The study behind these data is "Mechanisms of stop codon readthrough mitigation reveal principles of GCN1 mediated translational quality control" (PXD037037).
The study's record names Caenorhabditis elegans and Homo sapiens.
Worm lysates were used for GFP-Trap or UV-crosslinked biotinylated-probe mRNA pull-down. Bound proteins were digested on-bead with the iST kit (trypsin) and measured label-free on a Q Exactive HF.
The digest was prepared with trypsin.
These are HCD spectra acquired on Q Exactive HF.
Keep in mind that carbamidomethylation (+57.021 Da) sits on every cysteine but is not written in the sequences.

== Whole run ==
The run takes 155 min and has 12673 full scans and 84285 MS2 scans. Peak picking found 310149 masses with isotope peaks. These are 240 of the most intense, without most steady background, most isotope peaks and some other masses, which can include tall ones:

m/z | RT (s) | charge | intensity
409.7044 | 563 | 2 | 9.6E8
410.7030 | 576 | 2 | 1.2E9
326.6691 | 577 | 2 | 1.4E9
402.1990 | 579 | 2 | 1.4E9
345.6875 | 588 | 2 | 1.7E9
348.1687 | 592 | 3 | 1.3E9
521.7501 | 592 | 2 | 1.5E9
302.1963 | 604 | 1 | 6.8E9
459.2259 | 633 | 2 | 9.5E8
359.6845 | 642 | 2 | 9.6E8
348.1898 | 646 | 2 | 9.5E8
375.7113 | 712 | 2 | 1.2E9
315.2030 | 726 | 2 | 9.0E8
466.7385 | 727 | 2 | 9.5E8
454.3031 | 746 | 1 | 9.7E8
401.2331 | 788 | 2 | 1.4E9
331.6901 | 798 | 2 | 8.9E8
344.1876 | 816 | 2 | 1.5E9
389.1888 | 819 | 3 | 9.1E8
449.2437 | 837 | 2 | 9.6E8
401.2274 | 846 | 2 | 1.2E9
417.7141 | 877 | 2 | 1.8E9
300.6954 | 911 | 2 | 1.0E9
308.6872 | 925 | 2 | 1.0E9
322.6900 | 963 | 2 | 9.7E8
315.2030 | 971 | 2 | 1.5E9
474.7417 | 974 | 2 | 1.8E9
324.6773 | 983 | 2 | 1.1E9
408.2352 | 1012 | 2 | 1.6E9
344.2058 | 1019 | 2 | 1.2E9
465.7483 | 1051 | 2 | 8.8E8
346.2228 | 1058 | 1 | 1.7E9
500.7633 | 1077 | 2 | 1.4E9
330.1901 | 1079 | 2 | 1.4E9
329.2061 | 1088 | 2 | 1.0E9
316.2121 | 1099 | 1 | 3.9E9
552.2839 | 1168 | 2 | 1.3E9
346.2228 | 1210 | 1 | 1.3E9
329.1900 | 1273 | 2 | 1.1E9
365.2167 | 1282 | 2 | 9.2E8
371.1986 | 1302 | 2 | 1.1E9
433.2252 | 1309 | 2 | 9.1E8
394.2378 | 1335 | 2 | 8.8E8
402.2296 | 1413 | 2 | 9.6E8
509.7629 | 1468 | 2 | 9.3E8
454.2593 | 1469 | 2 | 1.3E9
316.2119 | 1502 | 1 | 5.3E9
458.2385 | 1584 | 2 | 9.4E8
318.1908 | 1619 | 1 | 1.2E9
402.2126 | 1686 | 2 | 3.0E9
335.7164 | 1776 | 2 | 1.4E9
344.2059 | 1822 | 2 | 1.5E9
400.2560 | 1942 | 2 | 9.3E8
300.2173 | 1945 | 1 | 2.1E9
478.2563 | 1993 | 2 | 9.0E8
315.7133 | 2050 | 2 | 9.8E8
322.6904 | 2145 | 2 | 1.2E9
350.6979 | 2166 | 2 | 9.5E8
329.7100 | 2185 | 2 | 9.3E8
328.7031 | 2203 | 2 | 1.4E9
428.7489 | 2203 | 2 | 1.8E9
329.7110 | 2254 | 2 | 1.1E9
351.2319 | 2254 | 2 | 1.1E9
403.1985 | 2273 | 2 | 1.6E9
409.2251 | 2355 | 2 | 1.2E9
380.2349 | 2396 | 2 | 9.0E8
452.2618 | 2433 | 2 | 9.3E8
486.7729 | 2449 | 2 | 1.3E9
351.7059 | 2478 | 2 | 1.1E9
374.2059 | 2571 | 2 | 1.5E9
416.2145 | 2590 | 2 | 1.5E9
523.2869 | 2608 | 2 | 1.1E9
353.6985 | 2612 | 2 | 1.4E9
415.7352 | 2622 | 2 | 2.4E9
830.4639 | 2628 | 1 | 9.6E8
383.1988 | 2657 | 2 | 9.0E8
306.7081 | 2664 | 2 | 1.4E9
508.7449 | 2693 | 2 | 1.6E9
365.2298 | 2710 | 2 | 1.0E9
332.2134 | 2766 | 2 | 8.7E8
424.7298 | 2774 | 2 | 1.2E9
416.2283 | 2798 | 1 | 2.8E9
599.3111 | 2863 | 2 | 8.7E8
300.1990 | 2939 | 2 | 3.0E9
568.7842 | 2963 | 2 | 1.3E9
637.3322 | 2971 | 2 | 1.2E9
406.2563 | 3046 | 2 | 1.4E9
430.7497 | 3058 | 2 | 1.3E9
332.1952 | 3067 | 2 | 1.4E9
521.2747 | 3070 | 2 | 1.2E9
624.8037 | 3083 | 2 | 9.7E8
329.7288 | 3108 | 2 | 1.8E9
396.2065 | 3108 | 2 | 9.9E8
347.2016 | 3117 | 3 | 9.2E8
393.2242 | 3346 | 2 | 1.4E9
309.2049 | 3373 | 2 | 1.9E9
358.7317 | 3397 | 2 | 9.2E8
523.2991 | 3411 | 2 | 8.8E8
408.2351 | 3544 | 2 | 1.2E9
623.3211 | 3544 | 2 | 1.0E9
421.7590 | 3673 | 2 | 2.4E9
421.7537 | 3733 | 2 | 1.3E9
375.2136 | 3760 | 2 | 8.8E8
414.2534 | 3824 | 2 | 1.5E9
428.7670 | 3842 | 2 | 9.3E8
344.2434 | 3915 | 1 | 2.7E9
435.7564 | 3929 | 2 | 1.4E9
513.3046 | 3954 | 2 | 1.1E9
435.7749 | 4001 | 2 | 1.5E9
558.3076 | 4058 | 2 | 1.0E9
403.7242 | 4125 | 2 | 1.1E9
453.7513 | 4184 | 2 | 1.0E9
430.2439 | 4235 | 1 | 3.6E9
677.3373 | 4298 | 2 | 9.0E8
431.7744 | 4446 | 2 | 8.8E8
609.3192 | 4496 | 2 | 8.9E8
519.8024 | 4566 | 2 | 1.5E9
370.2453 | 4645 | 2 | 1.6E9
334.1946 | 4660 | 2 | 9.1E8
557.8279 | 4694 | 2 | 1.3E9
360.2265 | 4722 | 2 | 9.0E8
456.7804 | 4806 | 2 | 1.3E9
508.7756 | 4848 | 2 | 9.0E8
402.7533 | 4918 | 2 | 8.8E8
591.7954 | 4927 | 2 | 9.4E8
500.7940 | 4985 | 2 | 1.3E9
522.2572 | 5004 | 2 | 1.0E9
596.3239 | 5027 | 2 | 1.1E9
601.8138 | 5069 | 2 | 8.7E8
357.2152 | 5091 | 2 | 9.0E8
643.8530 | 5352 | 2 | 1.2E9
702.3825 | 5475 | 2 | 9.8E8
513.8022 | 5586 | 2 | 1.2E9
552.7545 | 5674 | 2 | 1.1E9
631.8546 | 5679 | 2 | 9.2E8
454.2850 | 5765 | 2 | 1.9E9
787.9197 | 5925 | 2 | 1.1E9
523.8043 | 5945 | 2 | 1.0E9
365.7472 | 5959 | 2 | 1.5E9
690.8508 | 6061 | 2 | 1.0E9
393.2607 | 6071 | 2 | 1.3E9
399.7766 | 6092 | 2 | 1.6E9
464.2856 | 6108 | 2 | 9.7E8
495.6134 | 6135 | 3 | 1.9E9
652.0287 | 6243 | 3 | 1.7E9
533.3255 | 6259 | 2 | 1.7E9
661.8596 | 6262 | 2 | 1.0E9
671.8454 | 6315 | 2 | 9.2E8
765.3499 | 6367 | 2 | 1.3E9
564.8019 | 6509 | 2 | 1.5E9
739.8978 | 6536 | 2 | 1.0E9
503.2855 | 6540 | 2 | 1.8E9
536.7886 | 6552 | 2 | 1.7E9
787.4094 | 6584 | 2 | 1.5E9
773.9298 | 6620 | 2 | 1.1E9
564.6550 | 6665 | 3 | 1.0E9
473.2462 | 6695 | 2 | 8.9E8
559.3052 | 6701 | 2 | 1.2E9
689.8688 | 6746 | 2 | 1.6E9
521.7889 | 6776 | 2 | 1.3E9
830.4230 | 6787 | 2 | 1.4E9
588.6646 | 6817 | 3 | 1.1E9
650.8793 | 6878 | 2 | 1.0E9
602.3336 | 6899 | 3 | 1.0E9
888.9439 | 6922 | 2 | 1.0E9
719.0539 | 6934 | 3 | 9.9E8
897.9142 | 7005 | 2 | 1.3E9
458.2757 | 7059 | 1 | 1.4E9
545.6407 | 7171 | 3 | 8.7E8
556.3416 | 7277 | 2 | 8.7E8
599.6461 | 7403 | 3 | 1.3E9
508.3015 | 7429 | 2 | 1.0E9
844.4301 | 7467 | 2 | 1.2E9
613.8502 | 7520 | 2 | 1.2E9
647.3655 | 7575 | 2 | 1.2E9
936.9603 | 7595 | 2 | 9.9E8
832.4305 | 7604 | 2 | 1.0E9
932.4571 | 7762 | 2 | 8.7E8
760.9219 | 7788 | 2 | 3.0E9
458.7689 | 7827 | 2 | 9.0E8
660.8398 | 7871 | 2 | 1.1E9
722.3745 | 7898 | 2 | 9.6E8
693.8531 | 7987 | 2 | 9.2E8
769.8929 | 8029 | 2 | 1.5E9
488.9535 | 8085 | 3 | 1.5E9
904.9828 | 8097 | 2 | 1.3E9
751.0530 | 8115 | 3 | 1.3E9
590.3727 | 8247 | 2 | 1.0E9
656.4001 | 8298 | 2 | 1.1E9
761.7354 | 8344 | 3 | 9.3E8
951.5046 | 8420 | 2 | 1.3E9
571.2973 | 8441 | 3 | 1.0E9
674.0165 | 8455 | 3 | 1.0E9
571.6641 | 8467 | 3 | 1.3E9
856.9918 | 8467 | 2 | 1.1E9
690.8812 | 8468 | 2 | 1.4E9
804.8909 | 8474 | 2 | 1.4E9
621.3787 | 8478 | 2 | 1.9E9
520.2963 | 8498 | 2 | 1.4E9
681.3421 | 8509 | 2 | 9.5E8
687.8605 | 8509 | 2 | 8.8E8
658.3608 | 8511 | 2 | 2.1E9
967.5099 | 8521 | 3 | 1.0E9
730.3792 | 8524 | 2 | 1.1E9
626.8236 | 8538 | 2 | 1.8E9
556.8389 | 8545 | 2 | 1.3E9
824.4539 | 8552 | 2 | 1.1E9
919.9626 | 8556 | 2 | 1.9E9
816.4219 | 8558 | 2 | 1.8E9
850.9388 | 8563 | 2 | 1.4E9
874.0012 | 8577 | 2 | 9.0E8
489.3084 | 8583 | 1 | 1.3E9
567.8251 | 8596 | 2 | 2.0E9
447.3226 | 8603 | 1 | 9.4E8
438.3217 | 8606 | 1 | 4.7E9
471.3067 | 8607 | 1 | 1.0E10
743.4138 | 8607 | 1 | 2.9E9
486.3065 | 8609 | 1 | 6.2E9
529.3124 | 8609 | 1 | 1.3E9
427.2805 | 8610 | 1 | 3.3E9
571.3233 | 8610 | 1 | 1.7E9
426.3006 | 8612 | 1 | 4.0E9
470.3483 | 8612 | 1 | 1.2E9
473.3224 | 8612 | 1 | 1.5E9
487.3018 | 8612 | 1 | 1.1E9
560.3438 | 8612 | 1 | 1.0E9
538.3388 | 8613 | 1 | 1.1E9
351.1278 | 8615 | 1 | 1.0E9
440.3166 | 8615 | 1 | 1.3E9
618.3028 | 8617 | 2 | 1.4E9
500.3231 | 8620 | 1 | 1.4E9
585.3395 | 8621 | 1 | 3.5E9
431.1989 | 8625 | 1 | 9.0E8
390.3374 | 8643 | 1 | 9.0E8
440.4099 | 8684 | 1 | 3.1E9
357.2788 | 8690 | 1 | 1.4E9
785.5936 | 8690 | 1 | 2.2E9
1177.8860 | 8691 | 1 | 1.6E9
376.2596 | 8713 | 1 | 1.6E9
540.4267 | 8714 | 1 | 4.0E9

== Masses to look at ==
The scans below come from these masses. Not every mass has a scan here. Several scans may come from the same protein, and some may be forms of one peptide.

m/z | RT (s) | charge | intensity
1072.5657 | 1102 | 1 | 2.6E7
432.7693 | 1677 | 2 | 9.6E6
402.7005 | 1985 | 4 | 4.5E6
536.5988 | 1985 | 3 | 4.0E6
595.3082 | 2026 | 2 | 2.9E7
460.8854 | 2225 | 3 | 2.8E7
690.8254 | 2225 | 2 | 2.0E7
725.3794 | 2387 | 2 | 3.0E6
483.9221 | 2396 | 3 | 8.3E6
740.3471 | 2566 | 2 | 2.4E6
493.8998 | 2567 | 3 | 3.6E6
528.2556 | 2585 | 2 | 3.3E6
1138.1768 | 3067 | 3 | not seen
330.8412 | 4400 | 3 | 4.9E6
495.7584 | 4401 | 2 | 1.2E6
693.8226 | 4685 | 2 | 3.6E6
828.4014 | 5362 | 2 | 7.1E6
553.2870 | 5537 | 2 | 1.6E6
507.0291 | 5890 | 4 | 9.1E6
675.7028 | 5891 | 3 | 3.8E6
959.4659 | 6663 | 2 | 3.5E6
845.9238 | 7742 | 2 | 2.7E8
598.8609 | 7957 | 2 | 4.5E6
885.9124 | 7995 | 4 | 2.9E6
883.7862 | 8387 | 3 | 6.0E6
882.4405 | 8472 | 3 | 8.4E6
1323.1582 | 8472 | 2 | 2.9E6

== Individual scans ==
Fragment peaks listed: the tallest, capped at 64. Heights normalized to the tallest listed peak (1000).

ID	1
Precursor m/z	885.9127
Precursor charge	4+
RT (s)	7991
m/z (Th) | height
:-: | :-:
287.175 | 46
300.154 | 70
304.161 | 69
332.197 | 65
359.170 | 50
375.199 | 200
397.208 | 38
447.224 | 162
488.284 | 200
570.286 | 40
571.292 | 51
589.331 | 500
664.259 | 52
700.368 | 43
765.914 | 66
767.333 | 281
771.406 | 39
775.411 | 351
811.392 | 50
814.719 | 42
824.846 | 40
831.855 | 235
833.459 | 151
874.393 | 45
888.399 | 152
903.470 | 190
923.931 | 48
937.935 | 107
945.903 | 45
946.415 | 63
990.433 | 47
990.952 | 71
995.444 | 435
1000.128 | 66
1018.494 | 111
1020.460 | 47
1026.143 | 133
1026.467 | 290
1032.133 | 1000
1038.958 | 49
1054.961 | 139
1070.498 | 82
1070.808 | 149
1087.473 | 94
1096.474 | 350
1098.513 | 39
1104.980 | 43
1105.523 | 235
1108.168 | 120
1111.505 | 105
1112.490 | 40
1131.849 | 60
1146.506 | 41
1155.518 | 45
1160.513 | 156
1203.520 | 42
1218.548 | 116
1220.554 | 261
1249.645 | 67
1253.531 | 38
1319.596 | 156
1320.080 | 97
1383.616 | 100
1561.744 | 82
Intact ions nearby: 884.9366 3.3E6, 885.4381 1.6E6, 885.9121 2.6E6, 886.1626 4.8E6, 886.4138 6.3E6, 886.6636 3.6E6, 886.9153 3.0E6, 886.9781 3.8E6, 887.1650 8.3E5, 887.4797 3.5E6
Best hit: FALDPGGSSYDRERESPDEIVDSDQWTLAER, very high
Fragment ions: 304.161 [y2], 375.199 [y3], 488.284 [y4], 589.331 [y5], 775.411 [y6], 903.470 [y7], 1018.494 [y8], 1105.523 [y9], 1220.554 [y10], 1561.744 [y13], 1032.133 [y27^3], 1108.168 [y29^3], 1131.849 [y30^3], 332.197 [b3], 447.224 [b4], 995.444 [b10], 990.433 [b18^2], 1054.961 [b19^2], 1111.505 [b20^2], 1218.548 [b22^2], 1383.616 [b25^2], 1203.520 [y10-NH3], 923.931 [b17-H2O^2], 300.154 [int ALD], 397.208 [int ALDP], 571.292 [int RERE]

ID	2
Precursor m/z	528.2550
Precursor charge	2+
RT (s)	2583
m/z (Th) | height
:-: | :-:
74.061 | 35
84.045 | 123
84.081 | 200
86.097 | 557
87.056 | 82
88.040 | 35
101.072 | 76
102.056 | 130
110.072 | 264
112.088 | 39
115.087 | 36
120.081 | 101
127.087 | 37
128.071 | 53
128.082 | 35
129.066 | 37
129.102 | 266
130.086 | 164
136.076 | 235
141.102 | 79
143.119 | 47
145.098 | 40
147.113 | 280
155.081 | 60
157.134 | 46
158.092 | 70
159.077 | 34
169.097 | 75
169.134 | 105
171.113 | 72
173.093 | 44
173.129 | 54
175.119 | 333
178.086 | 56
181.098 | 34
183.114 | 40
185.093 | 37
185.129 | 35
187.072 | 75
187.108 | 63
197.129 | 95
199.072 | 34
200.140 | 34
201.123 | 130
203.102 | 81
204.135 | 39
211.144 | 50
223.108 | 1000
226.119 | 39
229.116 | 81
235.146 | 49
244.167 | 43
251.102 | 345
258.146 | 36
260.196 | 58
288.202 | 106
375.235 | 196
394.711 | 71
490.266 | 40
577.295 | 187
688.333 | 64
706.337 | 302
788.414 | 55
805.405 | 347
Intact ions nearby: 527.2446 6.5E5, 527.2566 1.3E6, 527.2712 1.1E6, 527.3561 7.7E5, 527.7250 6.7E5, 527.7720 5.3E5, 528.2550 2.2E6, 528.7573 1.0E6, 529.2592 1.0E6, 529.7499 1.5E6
Best hit: SYVESDSLR, very high
Fragment ions: 175.119 [y1], 288.202 [y2], 375.235 [y3], 490.266 [y4], 577.295 [y5], 706.337 [y6], 805.405 [y7], 251.102 [b2], 158.092 [y1-NH3], 688.333 [y6-H2O], 223.108 [a2], 173.129 [int SL-CO], 183.114 [int SL-H2O], 201.123 [int SL], 229.116 [int VE], 84.045 [imm E-H2O], 86.097 [imm L/I], 88.040 [imm D], 102.056 [imm E], 112.088 [imm R-NH3], 136.076 [imm Y]

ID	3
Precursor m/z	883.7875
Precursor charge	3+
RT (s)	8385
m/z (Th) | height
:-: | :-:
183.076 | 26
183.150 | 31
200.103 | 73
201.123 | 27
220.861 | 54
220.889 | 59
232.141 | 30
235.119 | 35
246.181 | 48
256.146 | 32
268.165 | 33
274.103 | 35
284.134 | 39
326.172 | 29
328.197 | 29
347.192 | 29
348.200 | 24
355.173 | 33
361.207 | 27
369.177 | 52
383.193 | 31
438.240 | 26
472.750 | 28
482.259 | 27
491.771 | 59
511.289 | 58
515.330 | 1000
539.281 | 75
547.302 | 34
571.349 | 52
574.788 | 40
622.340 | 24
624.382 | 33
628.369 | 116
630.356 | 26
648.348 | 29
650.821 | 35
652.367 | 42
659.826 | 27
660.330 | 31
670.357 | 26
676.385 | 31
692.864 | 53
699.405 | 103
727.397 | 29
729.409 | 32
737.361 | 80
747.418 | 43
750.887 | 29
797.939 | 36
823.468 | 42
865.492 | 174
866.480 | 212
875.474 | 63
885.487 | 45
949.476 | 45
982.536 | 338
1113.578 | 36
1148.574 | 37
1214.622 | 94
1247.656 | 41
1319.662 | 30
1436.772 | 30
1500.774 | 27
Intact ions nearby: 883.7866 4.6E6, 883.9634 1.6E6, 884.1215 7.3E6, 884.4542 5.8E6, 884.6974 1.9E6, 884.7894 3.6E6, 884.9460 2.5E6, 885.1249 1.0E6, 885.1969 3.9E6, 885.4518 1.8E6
Best hit: AQPHLTVQSADSTVTMPWAGPIDVK, very high
Fragment ions: 246.181 [y2], 361.207 [y3], 571.349 [y5], 628.369 [y6], 699.405 [y7], 885.487 [y8], 982.536 [y9], 491.771 [y9^2], 1113.578 [y10], 1214.622 [y11], 200.103 [b2], 547.302 [b5], 648.348 [b6], 747.418 [b7], 875.474 [b8], 438.240 [b8^2], 1148.574 [b11], 574.788 [b11^2], 183.076 [b2-NH3], 729.409 [b7-H2O], 472.750 [b9-H2O^2], 659.826 [b13-H2O^2], 268.165 [int GPI], 274.103 [int SAD], 326.172 [int PID], 383.193 [int GPID], 622.340 [int PWAGPI], 660.330 [b13-H2O^2+i]

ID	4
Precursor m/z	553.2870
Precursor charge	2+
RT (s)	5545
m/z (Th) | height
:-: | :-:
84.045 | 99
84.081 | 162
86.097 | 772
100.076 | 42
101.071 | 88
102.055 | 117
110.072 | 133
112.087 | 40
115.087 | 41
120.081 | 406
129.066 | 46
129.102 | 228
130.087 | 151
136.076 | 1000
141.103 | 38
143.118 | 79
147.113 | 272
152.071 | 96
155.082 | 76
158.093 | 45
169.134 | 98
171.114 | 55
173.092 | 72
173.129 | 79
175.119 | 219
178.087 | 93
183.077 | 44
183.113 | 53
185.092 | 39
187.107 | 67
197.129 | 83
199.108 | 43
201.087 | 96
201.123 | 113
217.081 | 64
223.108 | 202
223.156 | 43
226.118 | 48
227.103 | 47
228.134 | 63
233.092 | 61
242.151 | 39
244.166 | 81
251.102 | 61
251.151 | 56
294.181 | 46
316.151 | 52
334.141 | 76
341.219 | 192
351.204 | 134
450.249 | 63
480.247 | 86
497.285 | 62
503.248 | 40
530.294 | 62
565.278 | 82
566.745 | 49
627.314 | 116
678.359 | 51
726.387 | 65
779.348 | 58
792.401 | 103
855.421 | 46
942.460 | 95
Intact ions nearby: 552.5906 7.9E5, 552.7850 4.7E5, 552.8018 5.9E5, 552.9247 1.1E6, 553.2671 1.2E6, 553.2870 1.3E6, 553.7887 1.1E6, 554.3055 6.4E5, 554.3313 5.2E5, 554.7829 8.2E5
Best hit: EAINIDQFR, very high
Fragment ions: 175.119 [y1], 450.249 [y3], 565.278 [y4], 678.359 [y5], 792.401 [y6], 201.087 [b2], 158.093 [y1-NH3], 480.247 [y8-NH3^2], 183.077 [b2-H2O], 102.055 [a1], 173.092 [a2], 341.219 [int INI], 84.045 [imm E-H2O], 86.097 [imm L/I], 101.071 [imm Q], 112.087 [imm R-NH3], 120.081 [imm F]
Looks chimeric with: YSEVFEGFK [z=2] - 147.113 [y1], 251.102 [b2], 294.181 [y2], 351.204 [y3], 627.314 [y5], 726.387 [y6], 855.421 [y7], 942.460 [y8]

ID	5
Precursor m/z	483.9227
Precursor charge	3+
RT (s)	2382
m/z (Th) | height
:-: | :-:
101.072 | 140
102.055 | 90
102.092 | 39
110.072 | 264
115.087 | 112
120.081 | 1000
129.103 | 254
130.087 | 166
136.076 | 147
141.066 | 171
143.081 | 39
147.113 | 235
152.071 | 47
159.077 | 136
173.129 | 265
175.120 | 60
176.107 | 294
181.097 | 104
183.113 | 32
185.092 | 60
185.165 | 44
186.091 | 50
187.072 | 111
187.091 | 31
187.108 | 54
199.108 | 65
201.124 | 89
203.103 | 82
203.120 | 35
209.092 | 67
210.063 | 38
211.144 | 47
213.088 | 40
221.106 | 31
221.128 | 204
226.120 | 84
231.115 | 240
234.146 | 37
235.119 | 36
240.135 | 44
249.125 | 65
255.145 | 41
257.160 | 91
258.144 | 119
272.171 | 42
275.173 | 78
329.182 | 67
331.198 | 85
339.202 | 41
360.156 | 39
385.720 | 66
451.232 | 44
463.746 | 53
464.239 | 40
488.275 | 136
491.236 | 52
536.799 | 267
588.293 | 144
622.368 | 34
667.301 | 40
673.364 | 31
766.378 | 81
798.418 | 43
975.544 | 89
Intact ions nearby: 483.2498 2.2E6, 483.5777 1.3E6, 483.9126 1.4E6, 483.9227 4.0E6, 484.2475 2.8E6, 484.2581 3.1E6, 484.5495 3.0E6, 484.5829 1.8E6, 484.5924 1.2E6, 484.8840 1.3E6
Best hit: FTEPPQQHPLQK, very high
Fragment ions: 147.113 [y1], 275.173 [y2], 622.368 [y5], 975.544 [y8], 488.275 [y8^2], 536.799 [y9^2], 249.125 [b2], 588.293 [b10^2], 129.103 [y1-H2O], 130.087 [y1-NH3], 257.160 [y2-H2O], 258.144 [y2-NH3], 231.115 [b2-H2O], 360.156 [b3-H2O], 221.128 [a2], 211.144 [int PL], 226.120 [int PQ], 235.119 [int HP], 339.202 [int PLQ], 451.232 [int PPQQ], 491.236 [int PQQH], 101.072 [imm Q], 102.055 [imm E], 110.072 [imm H], 120.081 [imm F]

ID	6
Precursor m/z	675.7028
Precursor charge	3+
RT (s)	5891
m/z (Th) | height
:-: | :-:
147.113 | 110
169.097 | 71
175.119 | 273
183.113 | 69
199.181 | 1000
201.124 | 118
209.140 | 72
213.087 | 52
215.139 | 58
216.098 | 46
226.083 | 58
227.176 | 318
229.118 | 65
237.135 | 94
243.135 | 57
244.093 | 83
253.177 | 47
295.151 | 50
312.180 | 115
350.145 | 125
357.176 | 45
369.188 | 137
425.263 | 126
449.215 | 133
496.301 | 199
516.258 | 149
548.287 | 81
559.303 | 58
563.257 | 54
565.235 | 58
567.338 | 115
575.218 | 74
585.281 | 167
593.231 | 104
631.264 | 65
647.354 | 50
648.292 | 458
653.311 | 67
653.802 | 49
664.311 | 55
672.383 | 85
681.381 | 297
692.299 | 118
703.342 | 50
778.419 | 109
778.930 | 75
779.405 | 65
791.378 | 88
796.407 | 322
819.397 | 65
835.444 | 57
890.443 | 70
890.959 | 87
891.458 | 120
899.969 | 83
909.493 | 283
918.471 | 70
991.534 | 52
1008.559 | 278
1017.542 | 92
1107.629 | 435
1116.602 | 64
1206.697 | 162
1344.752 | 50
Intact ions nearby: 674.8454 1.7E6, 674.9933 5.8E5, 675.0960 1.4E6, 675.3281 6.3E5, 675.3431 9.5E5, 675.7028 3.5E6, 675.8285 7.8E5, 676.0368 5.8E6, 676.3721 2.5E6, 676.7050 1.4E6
Best hit: LIENPDHVVVLDNAALHR, very high
Fragment ions: 175.119 [y1], 312.180 [y2], 425.263 [y3], 496.301 [y4], 567.338 [y5], 681.381 [y6], 796.407 [y7], 909.493 [y8], 1008.559 [y9], 1107.629 [y10], 1206.697 [y11], 672.383 [y12^2], 778.419 [y14^2], 835.444 [y15^2], 899.969 [y16^2], 227.176 [b2], 819.397 [b7], 918.471 [b8], 1017.542 [b9], 1116.602 [b10], 295.151 [y2-NH3], 991.534 [y9-NH3], 890.959 [y16-H2O^2], 891.458 [y16-NH3^2], 199.181 [a2], 201.124 [int LD-CO], 209.140 [int HV-CO], 213.087 [int PD], 215.139 [int IE-CO], 216.098 [int EN-CO], 226.083 [int EN-H2O], 229.118 [int LD], 237.135 [int HV], 243.135 [int IE], 244.093 [int EN], 350.145 [int PDH], 357.176 [int IEN], 449.215 [int PDHV], 548.287 [int PDHVV], 647.354 [int PDHVVV]

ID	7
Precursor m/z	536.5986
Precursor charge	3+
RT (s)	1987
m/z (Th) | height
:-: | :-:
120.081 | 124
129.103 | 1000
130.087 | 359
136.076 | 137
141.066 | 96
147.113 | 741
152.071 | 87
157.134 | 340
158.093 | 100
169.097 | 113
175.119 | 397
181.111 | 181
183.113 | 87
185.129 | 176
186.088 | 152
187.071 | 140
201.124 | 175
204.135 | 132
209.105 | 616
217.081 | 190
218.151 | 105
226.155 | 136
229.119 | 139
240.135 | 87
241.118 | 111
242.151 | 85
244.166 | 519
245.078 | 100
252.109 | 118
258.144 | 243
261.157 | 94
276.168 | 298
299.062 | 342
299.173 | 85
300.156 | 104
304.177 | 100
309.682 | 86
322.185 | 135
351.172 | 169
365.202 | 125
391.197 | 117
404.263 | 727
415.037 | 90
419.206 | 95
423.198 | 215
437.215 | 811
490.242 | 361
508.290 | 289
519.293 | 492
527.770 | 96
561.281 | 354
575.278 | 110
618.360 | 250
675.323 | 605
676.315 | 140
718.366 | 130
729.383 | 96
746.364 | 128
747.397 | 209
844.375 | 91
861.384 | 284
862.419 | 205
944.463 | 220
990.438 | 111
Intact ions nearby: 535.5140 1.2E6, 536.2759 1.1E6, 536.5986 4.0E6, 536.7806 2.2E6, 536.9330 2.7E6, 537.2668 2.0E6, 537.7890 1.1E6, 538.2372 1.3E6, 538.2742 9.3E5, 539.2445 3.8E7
Best hit: ARFDANADEVDTRK, very high
Fragment ions: 147.113 [y1], 404.263 [y3], 519.293 [y4], 618.360 [y5], 309.682 [y5^2], 747.397 [y6], 862.419 [y7], 490.242 [b4], 561.281 [b5], 675.323 [b6], 746.364 [b7], 861.384 [b8], 990.438 [b9], 129.103 [y1-H2O], 130.087 [y1-NH3], 729.383 [y6-H2O], 365.202 [y6-H2O^2], 423.198 [y7-NH3^2], 844.375 [b8-NH3], 718.366 [a7], 419.206 [int RFD], 120.081 [imm F]

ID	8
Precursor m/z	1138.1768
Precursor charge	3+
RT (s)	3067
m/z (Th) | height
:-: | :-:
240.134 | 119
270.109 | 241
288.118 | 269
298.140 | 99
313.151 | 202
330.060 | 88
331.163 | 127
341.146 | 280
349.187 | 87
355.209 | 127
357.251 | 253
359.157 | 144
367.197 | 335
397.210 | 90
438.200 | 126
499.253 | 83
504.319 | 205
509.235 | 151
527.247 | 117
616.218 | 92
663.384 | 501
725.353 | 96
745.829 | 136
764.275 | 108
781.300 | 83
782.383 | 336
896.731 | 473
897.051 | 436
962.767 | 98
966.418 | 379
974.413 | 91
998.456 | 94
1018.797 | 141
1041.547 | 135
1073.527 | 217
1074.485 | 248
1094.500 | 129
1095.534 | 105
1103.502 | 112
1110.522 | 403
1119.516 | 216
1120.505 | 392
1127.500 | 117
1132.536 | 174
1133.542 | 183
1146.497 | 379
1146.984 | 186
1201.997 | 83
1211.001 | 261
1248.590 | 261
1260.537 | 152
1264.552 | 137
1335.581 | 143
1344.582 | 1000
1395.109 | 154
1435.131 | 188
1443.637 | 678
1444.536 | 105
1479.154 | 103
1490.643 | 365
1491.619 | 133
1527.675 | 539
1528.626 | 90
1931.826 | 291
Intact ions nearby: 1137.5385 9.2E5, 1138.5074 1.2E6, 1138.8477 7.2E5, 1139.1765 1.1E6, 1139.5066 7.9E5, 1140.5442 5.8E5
Best hit: ETGAPAPTPAVEGSSEPSQEPEHESEPNSEHAK, very high
Fragment ions: 355.209 [y3], 782.383 [y7], 998.456 [y9], 1127.500 [y10], 1264.552 [y11], 1490.643 [y13], 745.829 [y13^2], 1931.826 [y17], 966.418 [y17^2], 1146.497 [y21^2], 1211.001 [y22^2], 1260.537 [y23^2], 1344.582 [y25^2], 1395.109 [y26^2], 1443.637 [y27^2], 1479.154 [y28^2], 1527.675 [y29^2], 288.118 [b3], 359.157 [b4], 527.247 [b6], 725.353 [b8], 1201.997 [y22-H2O^2], 1335.581 [y25-H2O^2], 1435.131 [y27-NH3^2], 270.109 [b3-H2O], 341.146 [b4-H2O], 438.200 [b5-H2O], 509.235 [b6-H2O], 331.163 [a4], 499.253 [a6], 240.134 [int APA], 313.151 [int PSQ], 367.197 [int PAPT], 397.210 [int PAVE]

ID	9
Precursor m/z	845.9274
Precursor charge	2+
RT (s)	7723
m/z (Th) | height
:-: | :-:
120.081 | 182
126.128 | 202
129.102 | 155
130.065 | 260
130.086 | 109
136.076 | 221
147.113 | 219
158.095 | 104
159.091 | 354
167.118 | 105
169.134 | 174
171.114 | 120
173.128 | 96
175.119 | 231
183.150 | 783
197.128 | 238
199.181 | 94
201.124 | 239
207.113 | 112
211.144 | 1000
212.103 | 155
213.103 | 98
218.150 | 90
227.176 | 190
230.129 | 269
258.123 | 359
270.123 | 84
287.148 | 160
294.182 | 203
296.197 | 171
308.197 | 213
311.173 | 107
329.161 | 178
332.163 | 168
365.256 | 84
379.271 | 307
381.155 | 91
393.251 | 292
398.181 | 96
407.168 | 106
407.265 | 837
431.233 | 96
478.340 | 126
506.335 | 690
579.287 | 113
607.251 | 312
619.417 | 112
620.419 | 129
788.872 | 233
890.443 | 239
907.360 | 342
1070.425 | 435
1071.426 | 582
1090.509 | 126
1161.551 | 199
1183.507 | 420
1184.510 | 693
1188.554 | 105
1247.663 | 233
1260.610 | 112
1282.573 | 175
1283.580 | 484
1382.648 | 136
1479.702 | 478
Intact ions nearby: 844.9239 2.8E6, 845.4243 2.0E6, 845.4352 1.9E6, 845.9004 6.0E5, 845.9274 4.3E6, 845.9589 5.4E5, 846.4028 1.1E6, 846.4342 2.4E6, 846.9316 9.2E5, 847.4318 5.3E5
Best hit: SLMVVAAEPVDQEFR, high
Fragment ions: 175.119 [y1], 579.287 [y4], 890.443 [y7], 1090.509 [y9], 1161.551 [y10], 1260.610 [y11], 201.124 [b2], 332.163 [b3], 431.233 [b4], 158.095 [y1-NH3], 173.128 [a2], 120.081 [imm F]

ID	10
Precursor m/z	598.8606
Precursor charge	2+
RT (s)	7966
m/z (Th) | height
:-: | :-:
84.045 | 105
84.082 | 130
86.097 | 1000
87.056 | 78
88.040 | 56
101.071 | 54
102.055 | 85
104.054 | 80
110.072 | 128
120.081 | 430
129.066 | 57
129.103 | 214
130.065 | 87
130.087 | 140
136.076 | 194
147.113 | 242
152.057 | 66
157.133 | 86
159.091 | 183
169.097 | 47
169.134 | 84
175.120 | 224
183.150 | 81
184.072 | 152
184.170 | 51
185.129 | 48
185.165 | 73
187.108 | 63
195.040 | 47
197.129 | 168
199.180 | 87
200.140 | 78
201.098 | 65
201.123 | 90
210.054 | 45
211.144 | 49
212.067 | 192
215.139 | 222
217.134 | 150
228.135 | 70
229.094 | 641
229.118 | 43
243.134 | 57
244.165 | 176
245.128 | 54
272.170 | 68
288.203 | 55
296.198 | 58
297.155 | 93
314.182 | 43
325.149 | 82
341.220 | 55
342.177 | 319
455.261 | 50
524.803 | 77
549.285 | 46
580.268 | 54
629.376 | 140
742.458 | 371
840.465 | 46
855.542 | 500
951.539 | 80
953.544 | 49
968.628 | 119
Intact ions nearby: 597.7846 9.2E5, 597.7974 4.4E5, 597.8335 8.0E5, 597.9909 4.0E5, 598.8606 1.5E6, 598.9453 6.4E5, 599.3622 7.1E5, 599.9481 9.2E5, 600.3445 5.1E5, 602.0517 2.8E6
Best hit: NNIILNNLLR, very high
Fragment ions: 175.120 [y1], 288.203 [y2], 629.376 [y5], 742.458 [y6], 855.542 [y7], 968.628 [y8], 229.094 [b2], 342.177 [b3], 455.261 [b4], 212.067 [b2-NH3], 325.149 [b3-NH3], 87.056 [a1], 201.098 [a2], 314.182 [a3], 200.140 [int NI-CO], 228.135 [int NI], 341.220 [int NII], 86.097 [imm L/I]

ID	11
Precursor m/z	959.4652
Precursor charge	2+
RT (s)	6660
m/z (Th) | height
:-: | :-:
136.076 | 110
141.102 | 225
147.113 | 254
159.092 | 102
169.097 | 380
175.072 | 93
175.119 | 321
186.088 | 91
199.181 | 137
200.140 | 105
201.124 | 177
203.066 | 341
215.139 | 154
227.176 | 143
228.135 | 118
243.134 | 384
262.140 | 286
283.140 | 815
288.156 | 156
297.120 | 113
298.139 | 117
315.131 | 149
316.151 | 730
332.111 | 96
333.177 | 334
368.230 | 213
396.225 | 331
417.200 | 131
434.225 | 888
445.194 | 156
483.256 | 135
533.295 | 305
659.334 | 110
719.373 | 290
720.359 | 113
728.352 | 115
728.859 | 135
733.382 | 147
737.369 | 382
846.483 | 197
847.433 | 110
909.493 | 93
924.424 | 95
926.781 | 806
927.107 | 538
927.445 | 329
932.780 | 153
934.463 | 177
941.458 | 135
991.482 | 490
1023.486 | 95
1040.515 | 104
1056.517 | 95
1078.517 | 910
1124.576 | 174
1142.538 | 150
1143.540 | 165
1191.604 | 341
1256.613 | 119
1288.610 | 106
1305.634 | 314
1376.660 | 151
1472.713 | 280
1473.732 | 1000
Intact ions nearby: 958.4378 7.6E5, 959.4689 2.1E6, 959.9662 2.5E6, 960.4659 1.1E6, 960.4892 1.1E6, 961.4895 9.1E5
Best hit: SDLEPANLSGSQWVTADK, very high
Fragment ions: 147.113 [y1], 262.140 [y2], 333.177 [y3], 434.225 [y4], 533.295 [y5], 719.373 [y6], 847.433 [y7], 934.463 [y8], 991.482 [y9], 1078.517 [y10], 1191.604 [y11], 1305.634 [y12], 1473.732 [y14], 737.369 [y14^2], 203.066 [b2], 316.151 [b3], 445.194 [b4], 927.445 [b9], 417.200 [y4-NH3], 1288.610 [y12-NH3], 728.859 [y14-NH3^2], 298.139 [b3-H2O], 175.072 [a2], 288.156 [a3], 141.102 [int PA-CO], 169.097 [int PA], 186.088 [int AN], 200.140 [int NL-CO], 201.124 [int LS], 215.139 [int LE-CO], 228.135 [int NL], 243.134 [int LE], 283.140 [int PAN], 396.225 [int PANL], 483.256 [int PANLS], 159.092 [imm W]

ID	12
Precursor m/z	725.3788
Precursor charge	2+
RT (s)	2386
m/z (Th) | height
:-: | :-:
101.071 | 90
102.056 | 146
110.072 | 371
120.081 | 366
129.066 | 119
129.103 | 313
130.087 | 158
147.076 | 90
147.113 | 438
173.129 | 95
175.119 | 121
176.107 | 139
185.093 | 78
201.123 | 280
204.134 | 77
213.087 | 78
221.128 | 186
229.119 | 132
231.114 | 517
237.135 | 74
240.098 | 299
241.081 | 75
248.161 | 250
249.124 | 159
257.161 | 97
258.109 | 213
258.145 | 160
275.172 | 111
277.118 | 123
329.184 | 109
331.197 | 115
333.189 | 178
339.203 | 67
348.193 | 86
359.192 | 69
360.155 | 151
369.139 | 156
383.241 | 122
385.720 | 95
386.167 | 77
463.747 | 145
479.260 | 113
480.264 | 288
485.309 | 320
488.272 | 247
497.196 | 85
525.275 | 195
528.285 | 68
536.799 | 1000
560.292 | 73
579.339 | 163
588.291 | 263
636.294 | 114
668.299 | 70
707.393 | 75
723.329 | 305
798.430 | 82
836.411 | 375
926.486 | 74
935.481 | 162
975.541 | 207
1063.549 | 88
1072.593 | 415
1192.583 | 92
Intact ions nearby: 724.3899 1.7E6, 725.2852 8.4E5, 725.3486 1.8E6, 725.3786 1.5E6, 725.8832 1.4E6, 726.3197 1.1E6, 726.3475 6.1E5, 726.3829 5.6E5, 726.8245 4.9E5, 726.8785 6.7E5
The same neutral mass as scan 5, at another charge and at about the same time. Recurring here: scan 5's b2, b10^2, y1, y2, y8, y8^2 and y9^2.
Best hit: FTEPPQQHPLQK, very high
Fragment ions: 147.113 [y1], 275.172 [y2], 485.309 [y4], 975.541 [y8], 488.272 [y8^2], 1072.593 [y9], 536.799 [y9^2], 249.124 [b2], 588.291 [b10^2], 129.103 [y1-H2O], 130.087 [y1-NH3], 257.161 [y2-H2O], 258.145 [y2-NH3], 528.285 [y9-NH3^2], 231.114 [b2-H2O], 360.155 [b3-H2O], 221.128 [a2], 339.203 [int PLQ], 101.071 [imm Q], 102.056 [imm E], 110.072 [imm H], 120.081 [imm F]
Looks chimeric with: EQEQVLSSTDTGR [z=2] - 175.119 [y1], 258.109 [b2], 333.189 [y3], 636.294 [y6], 723.329 [y7], 836.411 [y8], 935.481 [y9], 1192.583 [y11]

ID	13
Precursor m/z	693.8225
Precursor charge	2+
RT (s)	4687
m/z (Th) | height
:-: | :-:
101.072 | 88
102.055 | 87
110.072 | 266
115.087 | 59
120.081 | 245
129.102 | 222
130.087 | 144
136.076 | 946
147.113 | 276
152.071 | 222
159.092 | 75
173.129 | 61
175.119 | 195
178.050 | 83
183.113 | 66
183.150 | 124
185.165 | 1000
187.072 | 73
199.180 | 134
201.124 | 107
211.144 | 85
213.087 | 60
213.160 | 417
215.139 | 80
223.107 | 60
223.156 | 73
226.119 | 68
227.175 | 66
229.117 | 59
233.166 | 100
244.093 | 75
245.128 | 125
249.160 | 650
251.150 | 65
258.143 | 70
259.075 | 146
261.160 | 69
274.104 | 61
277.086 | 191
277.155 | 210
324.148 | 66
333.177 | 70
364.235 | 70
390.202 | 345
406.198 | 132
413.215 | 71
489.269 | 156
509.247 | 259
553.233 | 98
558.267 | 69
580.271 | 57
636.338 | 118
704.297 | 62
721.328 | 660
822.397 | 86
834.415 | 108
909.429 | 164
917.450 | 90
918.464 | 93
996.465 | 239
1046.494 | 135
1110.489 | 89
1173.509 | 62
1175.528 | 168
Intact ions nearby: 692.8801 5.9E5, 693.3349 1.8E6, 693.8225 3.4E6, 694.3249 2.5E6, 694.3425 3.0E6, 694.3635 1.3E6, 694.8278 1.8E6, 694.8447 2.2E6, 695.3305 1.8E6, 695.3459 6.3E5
Best hit: YIEM(+15.99)IPDNGRY, very high
Fragment ions: 509.247 [y4], 721.328 [y6], 834.415 [y7], 1110.489 [y9], 277.155 [b2], 406.198 [b3], 553.233 [b4], 704.297 [y6-NH3], 917.450 [y8-CH4SO], 1046.494 [y9-CH4SO], 249.160 [a2], 102.055 [imm E], 136.076 [imm Y]

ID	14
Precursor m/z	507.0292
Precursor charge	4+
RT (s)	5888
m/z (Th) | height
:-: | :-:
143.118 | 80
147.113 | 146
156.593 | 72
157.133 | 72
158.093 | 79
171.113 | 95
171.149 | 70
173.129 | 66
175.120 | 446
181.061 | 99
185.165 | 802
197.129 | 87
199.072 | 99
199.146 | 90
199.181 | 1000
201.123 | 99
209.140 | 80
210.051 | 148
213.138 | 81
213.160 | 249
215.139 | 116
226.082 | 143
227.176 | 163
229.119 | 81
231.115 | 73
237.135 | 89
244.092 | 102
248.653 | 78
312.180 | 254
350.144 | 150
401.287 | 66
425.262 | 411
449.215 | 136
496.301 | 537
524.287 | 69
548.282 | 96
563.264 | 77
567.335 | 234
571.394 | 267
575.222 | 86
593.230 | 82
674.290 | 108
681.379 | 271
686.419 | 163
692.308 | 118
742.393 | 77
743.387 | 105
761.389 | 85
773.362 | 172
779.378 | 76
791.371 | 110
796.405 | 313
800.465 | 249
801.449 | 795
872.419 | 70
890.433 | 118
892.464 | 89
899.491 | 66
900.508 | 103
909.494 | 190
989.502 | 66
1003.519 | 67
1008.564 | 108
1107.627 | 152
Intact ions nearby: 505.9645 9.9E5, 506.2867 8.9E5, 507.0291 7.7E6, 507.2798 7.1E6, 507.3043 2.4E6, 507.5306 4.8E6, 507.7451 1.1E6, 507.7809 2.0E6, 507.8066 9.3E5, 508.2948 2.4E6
The same neutral mass as scan 6, in a different charge state and at about the same time. Shared peaks include that scan's y3, y4, y5, y6, y7, y8, y9 and y10.
Best hit: LIENPDHVVVLDNAALHR, very high
Fragment ions: 175.120 [y1], 312.180 [y2], 156.593 [y2^2], 425.262 [y3], 213.138 [y3^2], 496.301 [y4], 248.653 [y4^2], 567.335 [y5], 681.379 [y6], 796.405 [y7], 909.494 [y8], 1008.564 [y9], 1107.627 [y10], 227.176 [b2], 158.093 [y1-NH3], 779.378 [y7-NH3], 892.464 [y8-NH3], 199.181 [a2], 171.149 [int VV-CO], 185.165 [int VL-CO], 199.146 [int VV], 201.123 [int LD-CO], 209.140 [int HV-CO], 213.160 [int VL], 226.082 [int EN-H2O], 229.119 [int LD], 237.135 [int HV], 244.092 [int EN], 350.144 [int PDH], 449.215 [int PDHV], 548.282 [int PDHVV]

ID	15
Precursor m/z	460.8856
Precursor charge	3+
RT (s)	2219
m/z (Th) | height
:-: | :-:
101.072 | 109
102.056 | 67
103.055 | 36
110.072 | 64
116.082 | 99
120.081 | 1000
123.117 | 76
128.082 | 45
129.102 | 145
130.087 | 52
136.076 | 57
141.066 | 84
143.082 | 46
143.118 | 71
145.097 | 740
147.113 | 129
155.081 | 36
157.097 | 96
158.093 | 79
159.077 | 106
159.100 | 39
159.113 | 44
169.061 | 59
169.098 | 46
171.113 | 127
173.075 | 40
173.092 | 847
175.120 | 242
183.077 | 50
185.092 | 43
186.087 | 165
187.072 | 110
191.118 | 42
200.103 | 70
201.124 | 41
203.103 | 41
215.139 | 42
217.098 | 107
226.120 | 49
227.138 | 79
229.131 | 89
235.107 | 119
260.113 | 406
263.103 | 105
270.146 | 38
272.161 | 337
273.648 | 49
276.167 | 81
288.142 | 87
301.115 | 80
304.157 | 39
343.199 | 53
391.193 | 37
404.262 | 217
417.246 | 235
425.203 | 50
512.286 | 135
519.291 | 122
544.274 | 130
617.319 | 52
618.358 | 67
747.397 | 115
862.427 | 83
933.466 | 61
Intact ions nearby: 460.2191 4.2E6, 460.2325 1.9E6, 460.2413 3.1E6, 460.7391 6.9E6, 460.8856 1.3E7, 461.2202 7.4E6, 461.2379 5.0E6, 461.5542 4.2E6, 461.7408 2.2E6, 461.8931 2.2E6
Compared with scan 7, this peptide measures about 227.14 Da lighter. The peaks in common include scan 7's y1, y3, y4, y5, y6 and y7. Moved by the same mass: that scan's b4 to 263.103 (b2 here).
Best hit: FDANADEVDTRK, very high
Fragment ions: 147.113 [y1], 404.262 [y3], 519.291 [y4], 618.358 [y5], 747.397 [y6], 862.427 [y7], 933.466 [y8], 263.103 [b2], 129.102 [y1-H2O], 130.087 [y1-NH3], 235.107 [a2], 301.115 [int DAN], 102.056 [imm E], 120.081 [imm F]

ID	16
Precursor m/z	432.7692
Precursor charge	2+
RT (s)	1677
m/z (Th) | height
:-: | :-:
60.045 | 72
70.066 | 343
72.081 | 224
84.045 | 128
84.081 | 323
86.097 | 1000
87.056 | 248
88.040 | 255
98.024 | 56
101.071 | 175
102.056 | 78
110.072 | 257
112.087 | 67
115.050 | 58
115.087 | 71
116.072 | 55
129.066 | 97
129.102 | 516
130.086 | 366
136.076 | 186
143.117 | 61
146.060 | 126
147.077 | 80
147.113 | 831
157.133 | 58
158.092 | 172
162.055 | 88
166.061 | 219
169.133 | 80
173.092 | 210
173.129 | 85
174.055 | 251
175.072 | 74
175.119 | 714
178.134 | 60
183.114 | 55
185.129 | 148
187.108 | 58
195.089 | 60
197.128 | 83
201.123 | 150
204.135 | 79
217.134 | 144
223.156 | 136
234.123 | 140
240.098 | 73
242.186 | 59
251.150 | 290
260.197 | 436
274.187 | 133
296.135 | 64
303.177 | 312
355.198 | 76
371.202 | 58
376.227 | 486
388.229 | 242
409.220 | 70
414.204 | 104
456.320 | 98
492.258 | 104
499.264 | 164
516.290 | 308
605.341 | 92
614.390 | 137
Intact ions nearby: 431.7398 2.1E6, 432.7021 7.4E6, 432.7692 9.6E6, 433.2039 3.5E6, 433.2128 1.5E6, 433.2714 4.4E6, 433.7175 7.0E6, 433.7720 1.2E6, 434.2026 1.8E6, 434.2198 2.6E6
Best hit: LHGTPVIK, moderate
Fragment ions: 147.113 [y1], 260.197 [y2], 456.320 [y4], 614.390 [y6], 376.227 [y7^2], 251.150 [b2], 409.220 [b4], 605.341 [b6], 303.177 [b6^2], 129.102 [y1-H2O], 130.086 [y1-NH3], 242.186 [y2-H2O], 223.156 [a2], 169.133 [int PV-CO], 195.089 [int HG], 197.128 [int PV], 296.135 [int HGT], 355.198 [int GTPV], 70.066 [imm P], 72.081 [imm V], 84.081 [imm K-NH3], 86.097 [imm L/I], 110.072 [imm H]

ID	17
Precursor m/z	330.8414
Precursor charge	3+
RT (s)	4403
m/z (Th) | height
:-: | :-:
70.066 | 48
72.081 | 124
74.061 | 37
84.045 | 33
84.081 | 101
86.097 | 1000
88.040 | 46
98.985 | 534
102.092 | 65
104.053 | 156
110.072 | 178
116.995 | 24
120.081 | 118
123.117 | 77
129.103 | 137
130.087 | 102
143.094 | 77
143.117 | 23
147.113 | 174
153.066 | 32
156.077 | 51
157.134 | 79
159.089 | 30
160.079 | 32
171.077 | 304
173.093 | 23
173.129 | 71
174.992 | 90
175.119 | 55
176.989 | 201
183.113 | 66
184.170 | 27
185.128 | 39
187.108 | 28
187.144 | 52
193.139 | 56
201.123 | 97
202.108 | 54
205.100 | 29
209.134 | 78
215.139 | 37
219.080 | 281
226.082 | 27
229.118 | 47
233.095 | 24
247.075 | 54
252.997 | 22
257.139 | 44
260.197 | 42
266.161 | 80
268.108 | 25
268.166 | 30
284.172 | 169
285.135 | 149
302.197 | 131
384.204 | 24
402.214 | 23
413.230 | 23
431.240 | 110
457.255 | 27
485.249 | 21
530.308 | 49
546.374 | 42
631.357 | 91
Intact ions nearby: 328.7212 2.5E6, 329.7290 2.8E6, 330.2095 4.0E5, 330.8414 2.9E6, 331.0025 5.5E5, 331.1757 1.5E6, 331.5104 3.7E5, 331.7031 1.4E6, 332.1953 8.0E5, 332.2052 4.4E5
Best hit: LDMTVFHK, very high
Fragment ions: 147.113 [y1], 74.061 [y1^2], 284.172 [y2], 431.240 [y3], 530.308 [y4], 631.357 [y5], 229.118 [b2], 129.103 [y1-H2O], 130.087 [y1-NH3], 266.161 [y2-H2O], 413.230 [y3-H2O], 201.123 [a2], 205.100 [int MT-CO], 219.080 [int DM-CO], 233.095 [int MT], 247.075 [int DM], 257.139 [int FH-CO], 285.135 [int FH], 384.204 [int VFH], 485.249 [int TVFH], 72.081 [imm V], 84.081 [imm K-NH3], 86.097 [imm L/I], 88.040 [imm D], 104.053 [imm M], 110.072 [imm H], 120.081 [imm F]

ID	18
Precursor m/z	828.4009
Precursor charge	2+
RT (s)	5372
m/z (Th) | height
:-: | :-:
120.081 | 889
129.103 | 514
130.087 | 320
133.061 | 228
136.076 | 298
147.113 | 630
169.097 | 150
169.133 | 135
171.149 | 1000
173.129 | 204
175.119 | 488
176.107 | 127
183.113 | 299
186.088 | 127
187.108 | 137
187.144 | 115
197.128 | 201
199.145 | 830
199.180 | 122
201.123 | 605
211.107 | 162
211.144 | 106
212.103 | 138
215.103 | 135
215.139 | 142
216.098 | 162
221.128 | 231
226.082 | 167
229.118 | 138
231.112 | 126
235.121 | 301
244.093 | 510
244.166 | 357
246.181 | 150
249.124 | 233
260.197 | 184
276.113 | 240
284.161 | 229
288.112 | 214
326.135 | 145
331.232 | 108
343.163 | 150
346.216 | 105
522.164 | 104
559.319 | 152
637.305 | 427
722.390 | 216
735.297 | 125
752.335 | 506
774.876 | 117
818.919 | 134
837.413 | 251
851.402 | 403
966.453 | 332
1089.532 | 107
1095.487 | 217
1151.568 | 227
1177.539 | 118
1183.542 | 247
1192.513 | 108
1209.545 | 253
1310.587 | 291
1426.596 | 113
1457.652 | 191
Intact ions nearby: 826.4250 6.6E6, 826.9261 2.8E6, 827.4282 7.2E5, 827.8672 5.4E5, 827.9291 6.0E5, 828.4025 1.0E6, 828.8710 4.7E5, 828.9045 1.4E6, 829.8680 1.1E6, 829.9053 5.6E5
Best hit: VVFTNEEDYNNALK, very high
Fragment ions: 147.113 [y1], 260.197 [y2], 331.232 [y3], 559.319 [y5], 722.390 [y6], 837.413 [y7], 966.453 [y8], 1095.487 [y9], 1209.545 [y10], 1310.587 [y11], 1457.652 [y12], 199.145 [b2], 346.216 [b3], 129.103 [y1-H2O], 130.087 [y1-NH3], 1192.513 [y10-NH3], 171.149 [a2], 120.081 [imm F], 136.076 [imm Y]

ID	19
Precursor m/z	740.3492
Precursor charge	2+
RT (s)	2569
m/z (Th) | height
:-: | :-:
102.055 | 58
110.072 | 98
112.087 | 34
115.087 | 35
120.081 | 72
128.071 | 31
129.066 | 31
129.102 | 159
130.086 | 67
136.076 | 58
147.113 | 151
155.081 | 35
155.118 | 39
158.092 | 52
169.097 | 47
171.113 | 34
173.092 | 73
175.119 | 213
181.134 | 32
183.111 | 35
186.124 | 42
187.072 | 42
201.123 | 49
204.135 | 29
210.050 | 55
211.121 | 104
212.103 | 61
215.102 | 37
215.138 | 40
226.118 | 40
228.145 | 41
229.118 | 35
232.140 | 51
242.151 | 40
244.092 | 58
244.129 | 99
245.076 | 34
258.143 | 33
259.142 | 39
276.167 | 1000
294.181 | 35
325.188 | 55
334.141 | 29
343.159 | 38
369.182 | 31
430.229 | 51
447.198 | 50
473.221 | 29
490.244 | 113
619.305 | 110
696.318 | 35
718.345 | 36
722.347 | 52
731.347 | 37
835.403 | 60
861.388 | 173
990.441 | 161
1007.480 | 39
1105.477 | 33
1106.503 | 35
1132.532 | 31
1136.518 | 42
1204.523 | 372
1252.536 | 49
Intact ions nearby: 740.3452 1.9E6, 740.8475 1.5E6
Against scan 7, this peptide measures about 128.09 Da lighter. The peaks in common include that scan's b4 and b8. Shifted by that mass: scan 7's y3 to 276.167 (y2 here), y6 to 619.305 (y5 here).
Best hit: ARFDANADEVDTR, very high
Fragment ions: 175.119 [y1], 276.167 [y2], 619.305 [y5], 1105.477 [y10], 1252.536 [y11], 228.145 [b2], 490.244 [b4], 861.388 [b8], 1204.523 [b11], 158.092 [y1-NH3], 259.142 [y2-NH3], 696.318 [y12-NH3^2], 211.121 [b2-NH3], 731.347 [precursor-H2O^2], 187.072 [int DA], 201.123 [int EV-CO], 215.102 [int VD], 229.118 [int EV], 245.076 [int DE], 334.141 [int FDA], 102.055 [imm E], 112.087 [imm R-NH3], 120.081 [imm F]

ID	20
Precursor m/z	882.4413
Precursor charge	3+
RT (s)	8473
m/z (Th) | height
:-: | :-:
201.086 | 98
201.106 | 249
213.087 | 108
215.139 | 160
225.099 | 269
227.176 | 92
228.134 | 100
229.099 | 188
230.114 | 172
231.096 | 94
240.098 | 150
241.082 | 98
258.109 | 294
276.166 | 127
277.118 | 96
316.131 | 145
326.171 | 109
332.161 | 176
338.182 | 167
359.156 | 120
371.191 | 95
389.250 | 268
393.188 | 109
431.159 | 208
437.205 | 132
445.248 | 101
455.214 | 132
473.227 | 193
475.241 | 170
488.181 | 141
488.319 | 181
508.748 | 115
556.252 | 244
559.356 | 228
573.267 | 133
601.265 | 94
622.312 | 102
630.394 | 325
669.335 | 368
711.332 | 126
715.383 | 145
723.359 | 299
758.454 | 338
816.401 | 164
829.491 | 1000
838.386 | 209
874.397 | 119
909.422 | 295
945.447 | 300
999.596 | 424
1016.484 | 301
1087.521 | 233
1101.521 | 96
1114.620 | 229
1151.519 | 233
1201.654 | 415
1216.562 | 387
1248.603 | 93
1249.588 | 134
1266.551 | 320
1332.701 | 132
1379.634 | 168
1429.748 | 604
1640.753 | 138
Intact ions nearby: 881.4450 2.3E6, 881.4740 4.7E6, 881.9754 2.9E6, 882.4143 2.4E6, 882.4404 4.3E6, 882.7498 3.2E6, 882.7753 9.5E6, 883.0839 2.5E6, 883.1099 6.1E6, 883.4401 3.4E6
Best hit: SHPAYIFEAAEPMSDGIAQAAVLTR, very high
Fragment ions: 276.166 [y2], 389.250 [y3], 488.319 [y4], 559.356 [y5], 630.394 [y6], 758.454 [y7], 829.491 [y8], 999.596 [y10], 1114.620 [y11], 1201.654 [y12], 1332.701 [y13], 1429.748 [y14], 715.383 [y14^2], 225.099 [b2], 393.188 [b4], 556.252 [b5], 669.335 [b6], 816.401 [b7], 945.447 [b8], 473.227 [b8^2], 1016.484 [b9], 508.748 [b9^2], 1087.521 [b10], 1216.562 [b11], 201.086 [int EA], 201.106 [int PM-CO], 215.139 [int LT], 229.099 [int PM], 277.118 [int FE], 316.131 [int PMS], 332.161 [int PAY], 431.159 [int PMSD], 445.248 [int PAYI], 488.181 [int PMSDG], 601.265 [int PMSDGI]

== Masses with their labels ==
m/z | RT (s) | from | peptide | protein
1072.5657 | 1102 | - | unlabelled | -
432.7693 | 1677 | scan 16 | LHGTPVIK (uncertain) | mrpl-37, if the peptide is right
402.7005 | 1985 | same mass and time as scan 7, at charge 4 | ARFDANADEVDTRK | C16A3.5
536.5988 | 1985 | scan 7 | ARFDANADEVDTRK | C16A3.5
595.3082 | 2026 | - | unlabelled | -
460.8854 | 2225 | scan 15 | FDANADEVDTRK | C16A3.5
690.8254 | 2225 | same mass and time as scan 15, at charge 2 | FDANADEVDTRK | C16A3.5
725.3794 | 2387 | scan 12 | FTEPPQQHPLQK | mrpl-37
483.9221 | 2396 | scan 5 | FTEPPQQHPLQK | mrpl-37
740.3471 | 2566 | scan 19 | ARFDANADEVDTR | C16A3.5
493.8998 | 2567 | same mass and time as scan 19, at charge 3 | ARFDANADEVDTR | C16A3.5
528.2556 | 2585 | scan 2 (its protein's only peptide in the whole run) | SYVESDSLR | skih-2 (rests on one peptide)
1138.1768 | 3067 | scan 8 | ETGAPAPTPAVEGSSEPSQEPEHESEPNSEHAK | Cleft lip and palate transmembrane protein 1 homolog (Q22003)
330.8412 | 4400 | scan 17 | LDMTVFHK | mrpl-37
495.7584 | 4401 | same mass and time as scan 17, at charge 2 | LDMTVFHK | mrpl-37
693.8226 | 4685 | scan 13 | YIEM(+15.99)IPDNGRY | hrpf-1
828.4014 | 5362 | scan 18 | VVFTNEEDYNNALK | hrpf-1
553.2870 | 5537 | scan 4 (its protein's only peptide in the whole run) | EAINIDQFR | nmrk-1 (rests on one peptide)
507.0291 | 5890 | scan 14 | LIENPDHVVVLDNAALHR | tbg-1
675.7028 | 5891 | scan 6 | LIENPDHVVVLDNAALHR | tbg-1
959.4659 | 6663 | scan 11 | SDLEPANLSGSQWVTADK | mrps-9
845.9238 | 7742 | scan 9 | SLMVVAAEPVDQEFR | Major sperm protein (Q1XFY6)
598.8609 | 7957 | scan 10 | NNIILNNLLR | mrpl-37
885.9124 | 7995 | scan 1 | FALDPGGSSYDRERESPDEIVDSDQWTLAER | C16A3.5
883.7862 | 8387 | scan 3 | AQPHLTVQSADSTVTMPWAGPIDVK | mrpl-37
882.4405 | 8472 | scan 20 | SHPAYIFEAAEPMSDGIAQAAVLTR | mrpl-37
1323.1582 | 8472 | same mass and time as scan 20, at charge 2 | SHPAYIFEAAEPMSDGIAQAAVLTR | mrpl-37

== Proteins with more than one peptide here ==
- Scans 1, 7, 15 and 19: 4 peptides of NADH dehydrogenase [ubiquinone] 1 beta subcomplex subunit 9 (C16A3.5, Q18036). These scans cover residues 49-62 and 85-115 of its 163 residues.
- Scans 3, 5, 10, 12, 17 and 20: 5 peptides of Large ribosomal subunit protein mL37 (mrpl-37, O18199). These scans cover residues 78-114, 183-192, 235-259 and 411-418 of its 432 residues. Scan 16 may belong here too.
- Scans 13 and 18: 2 peptides of RRM domain-containing protein (hrpf-1, Q9BIB7). These scans cover residues 48-61 and 539-549 of its 549 residues.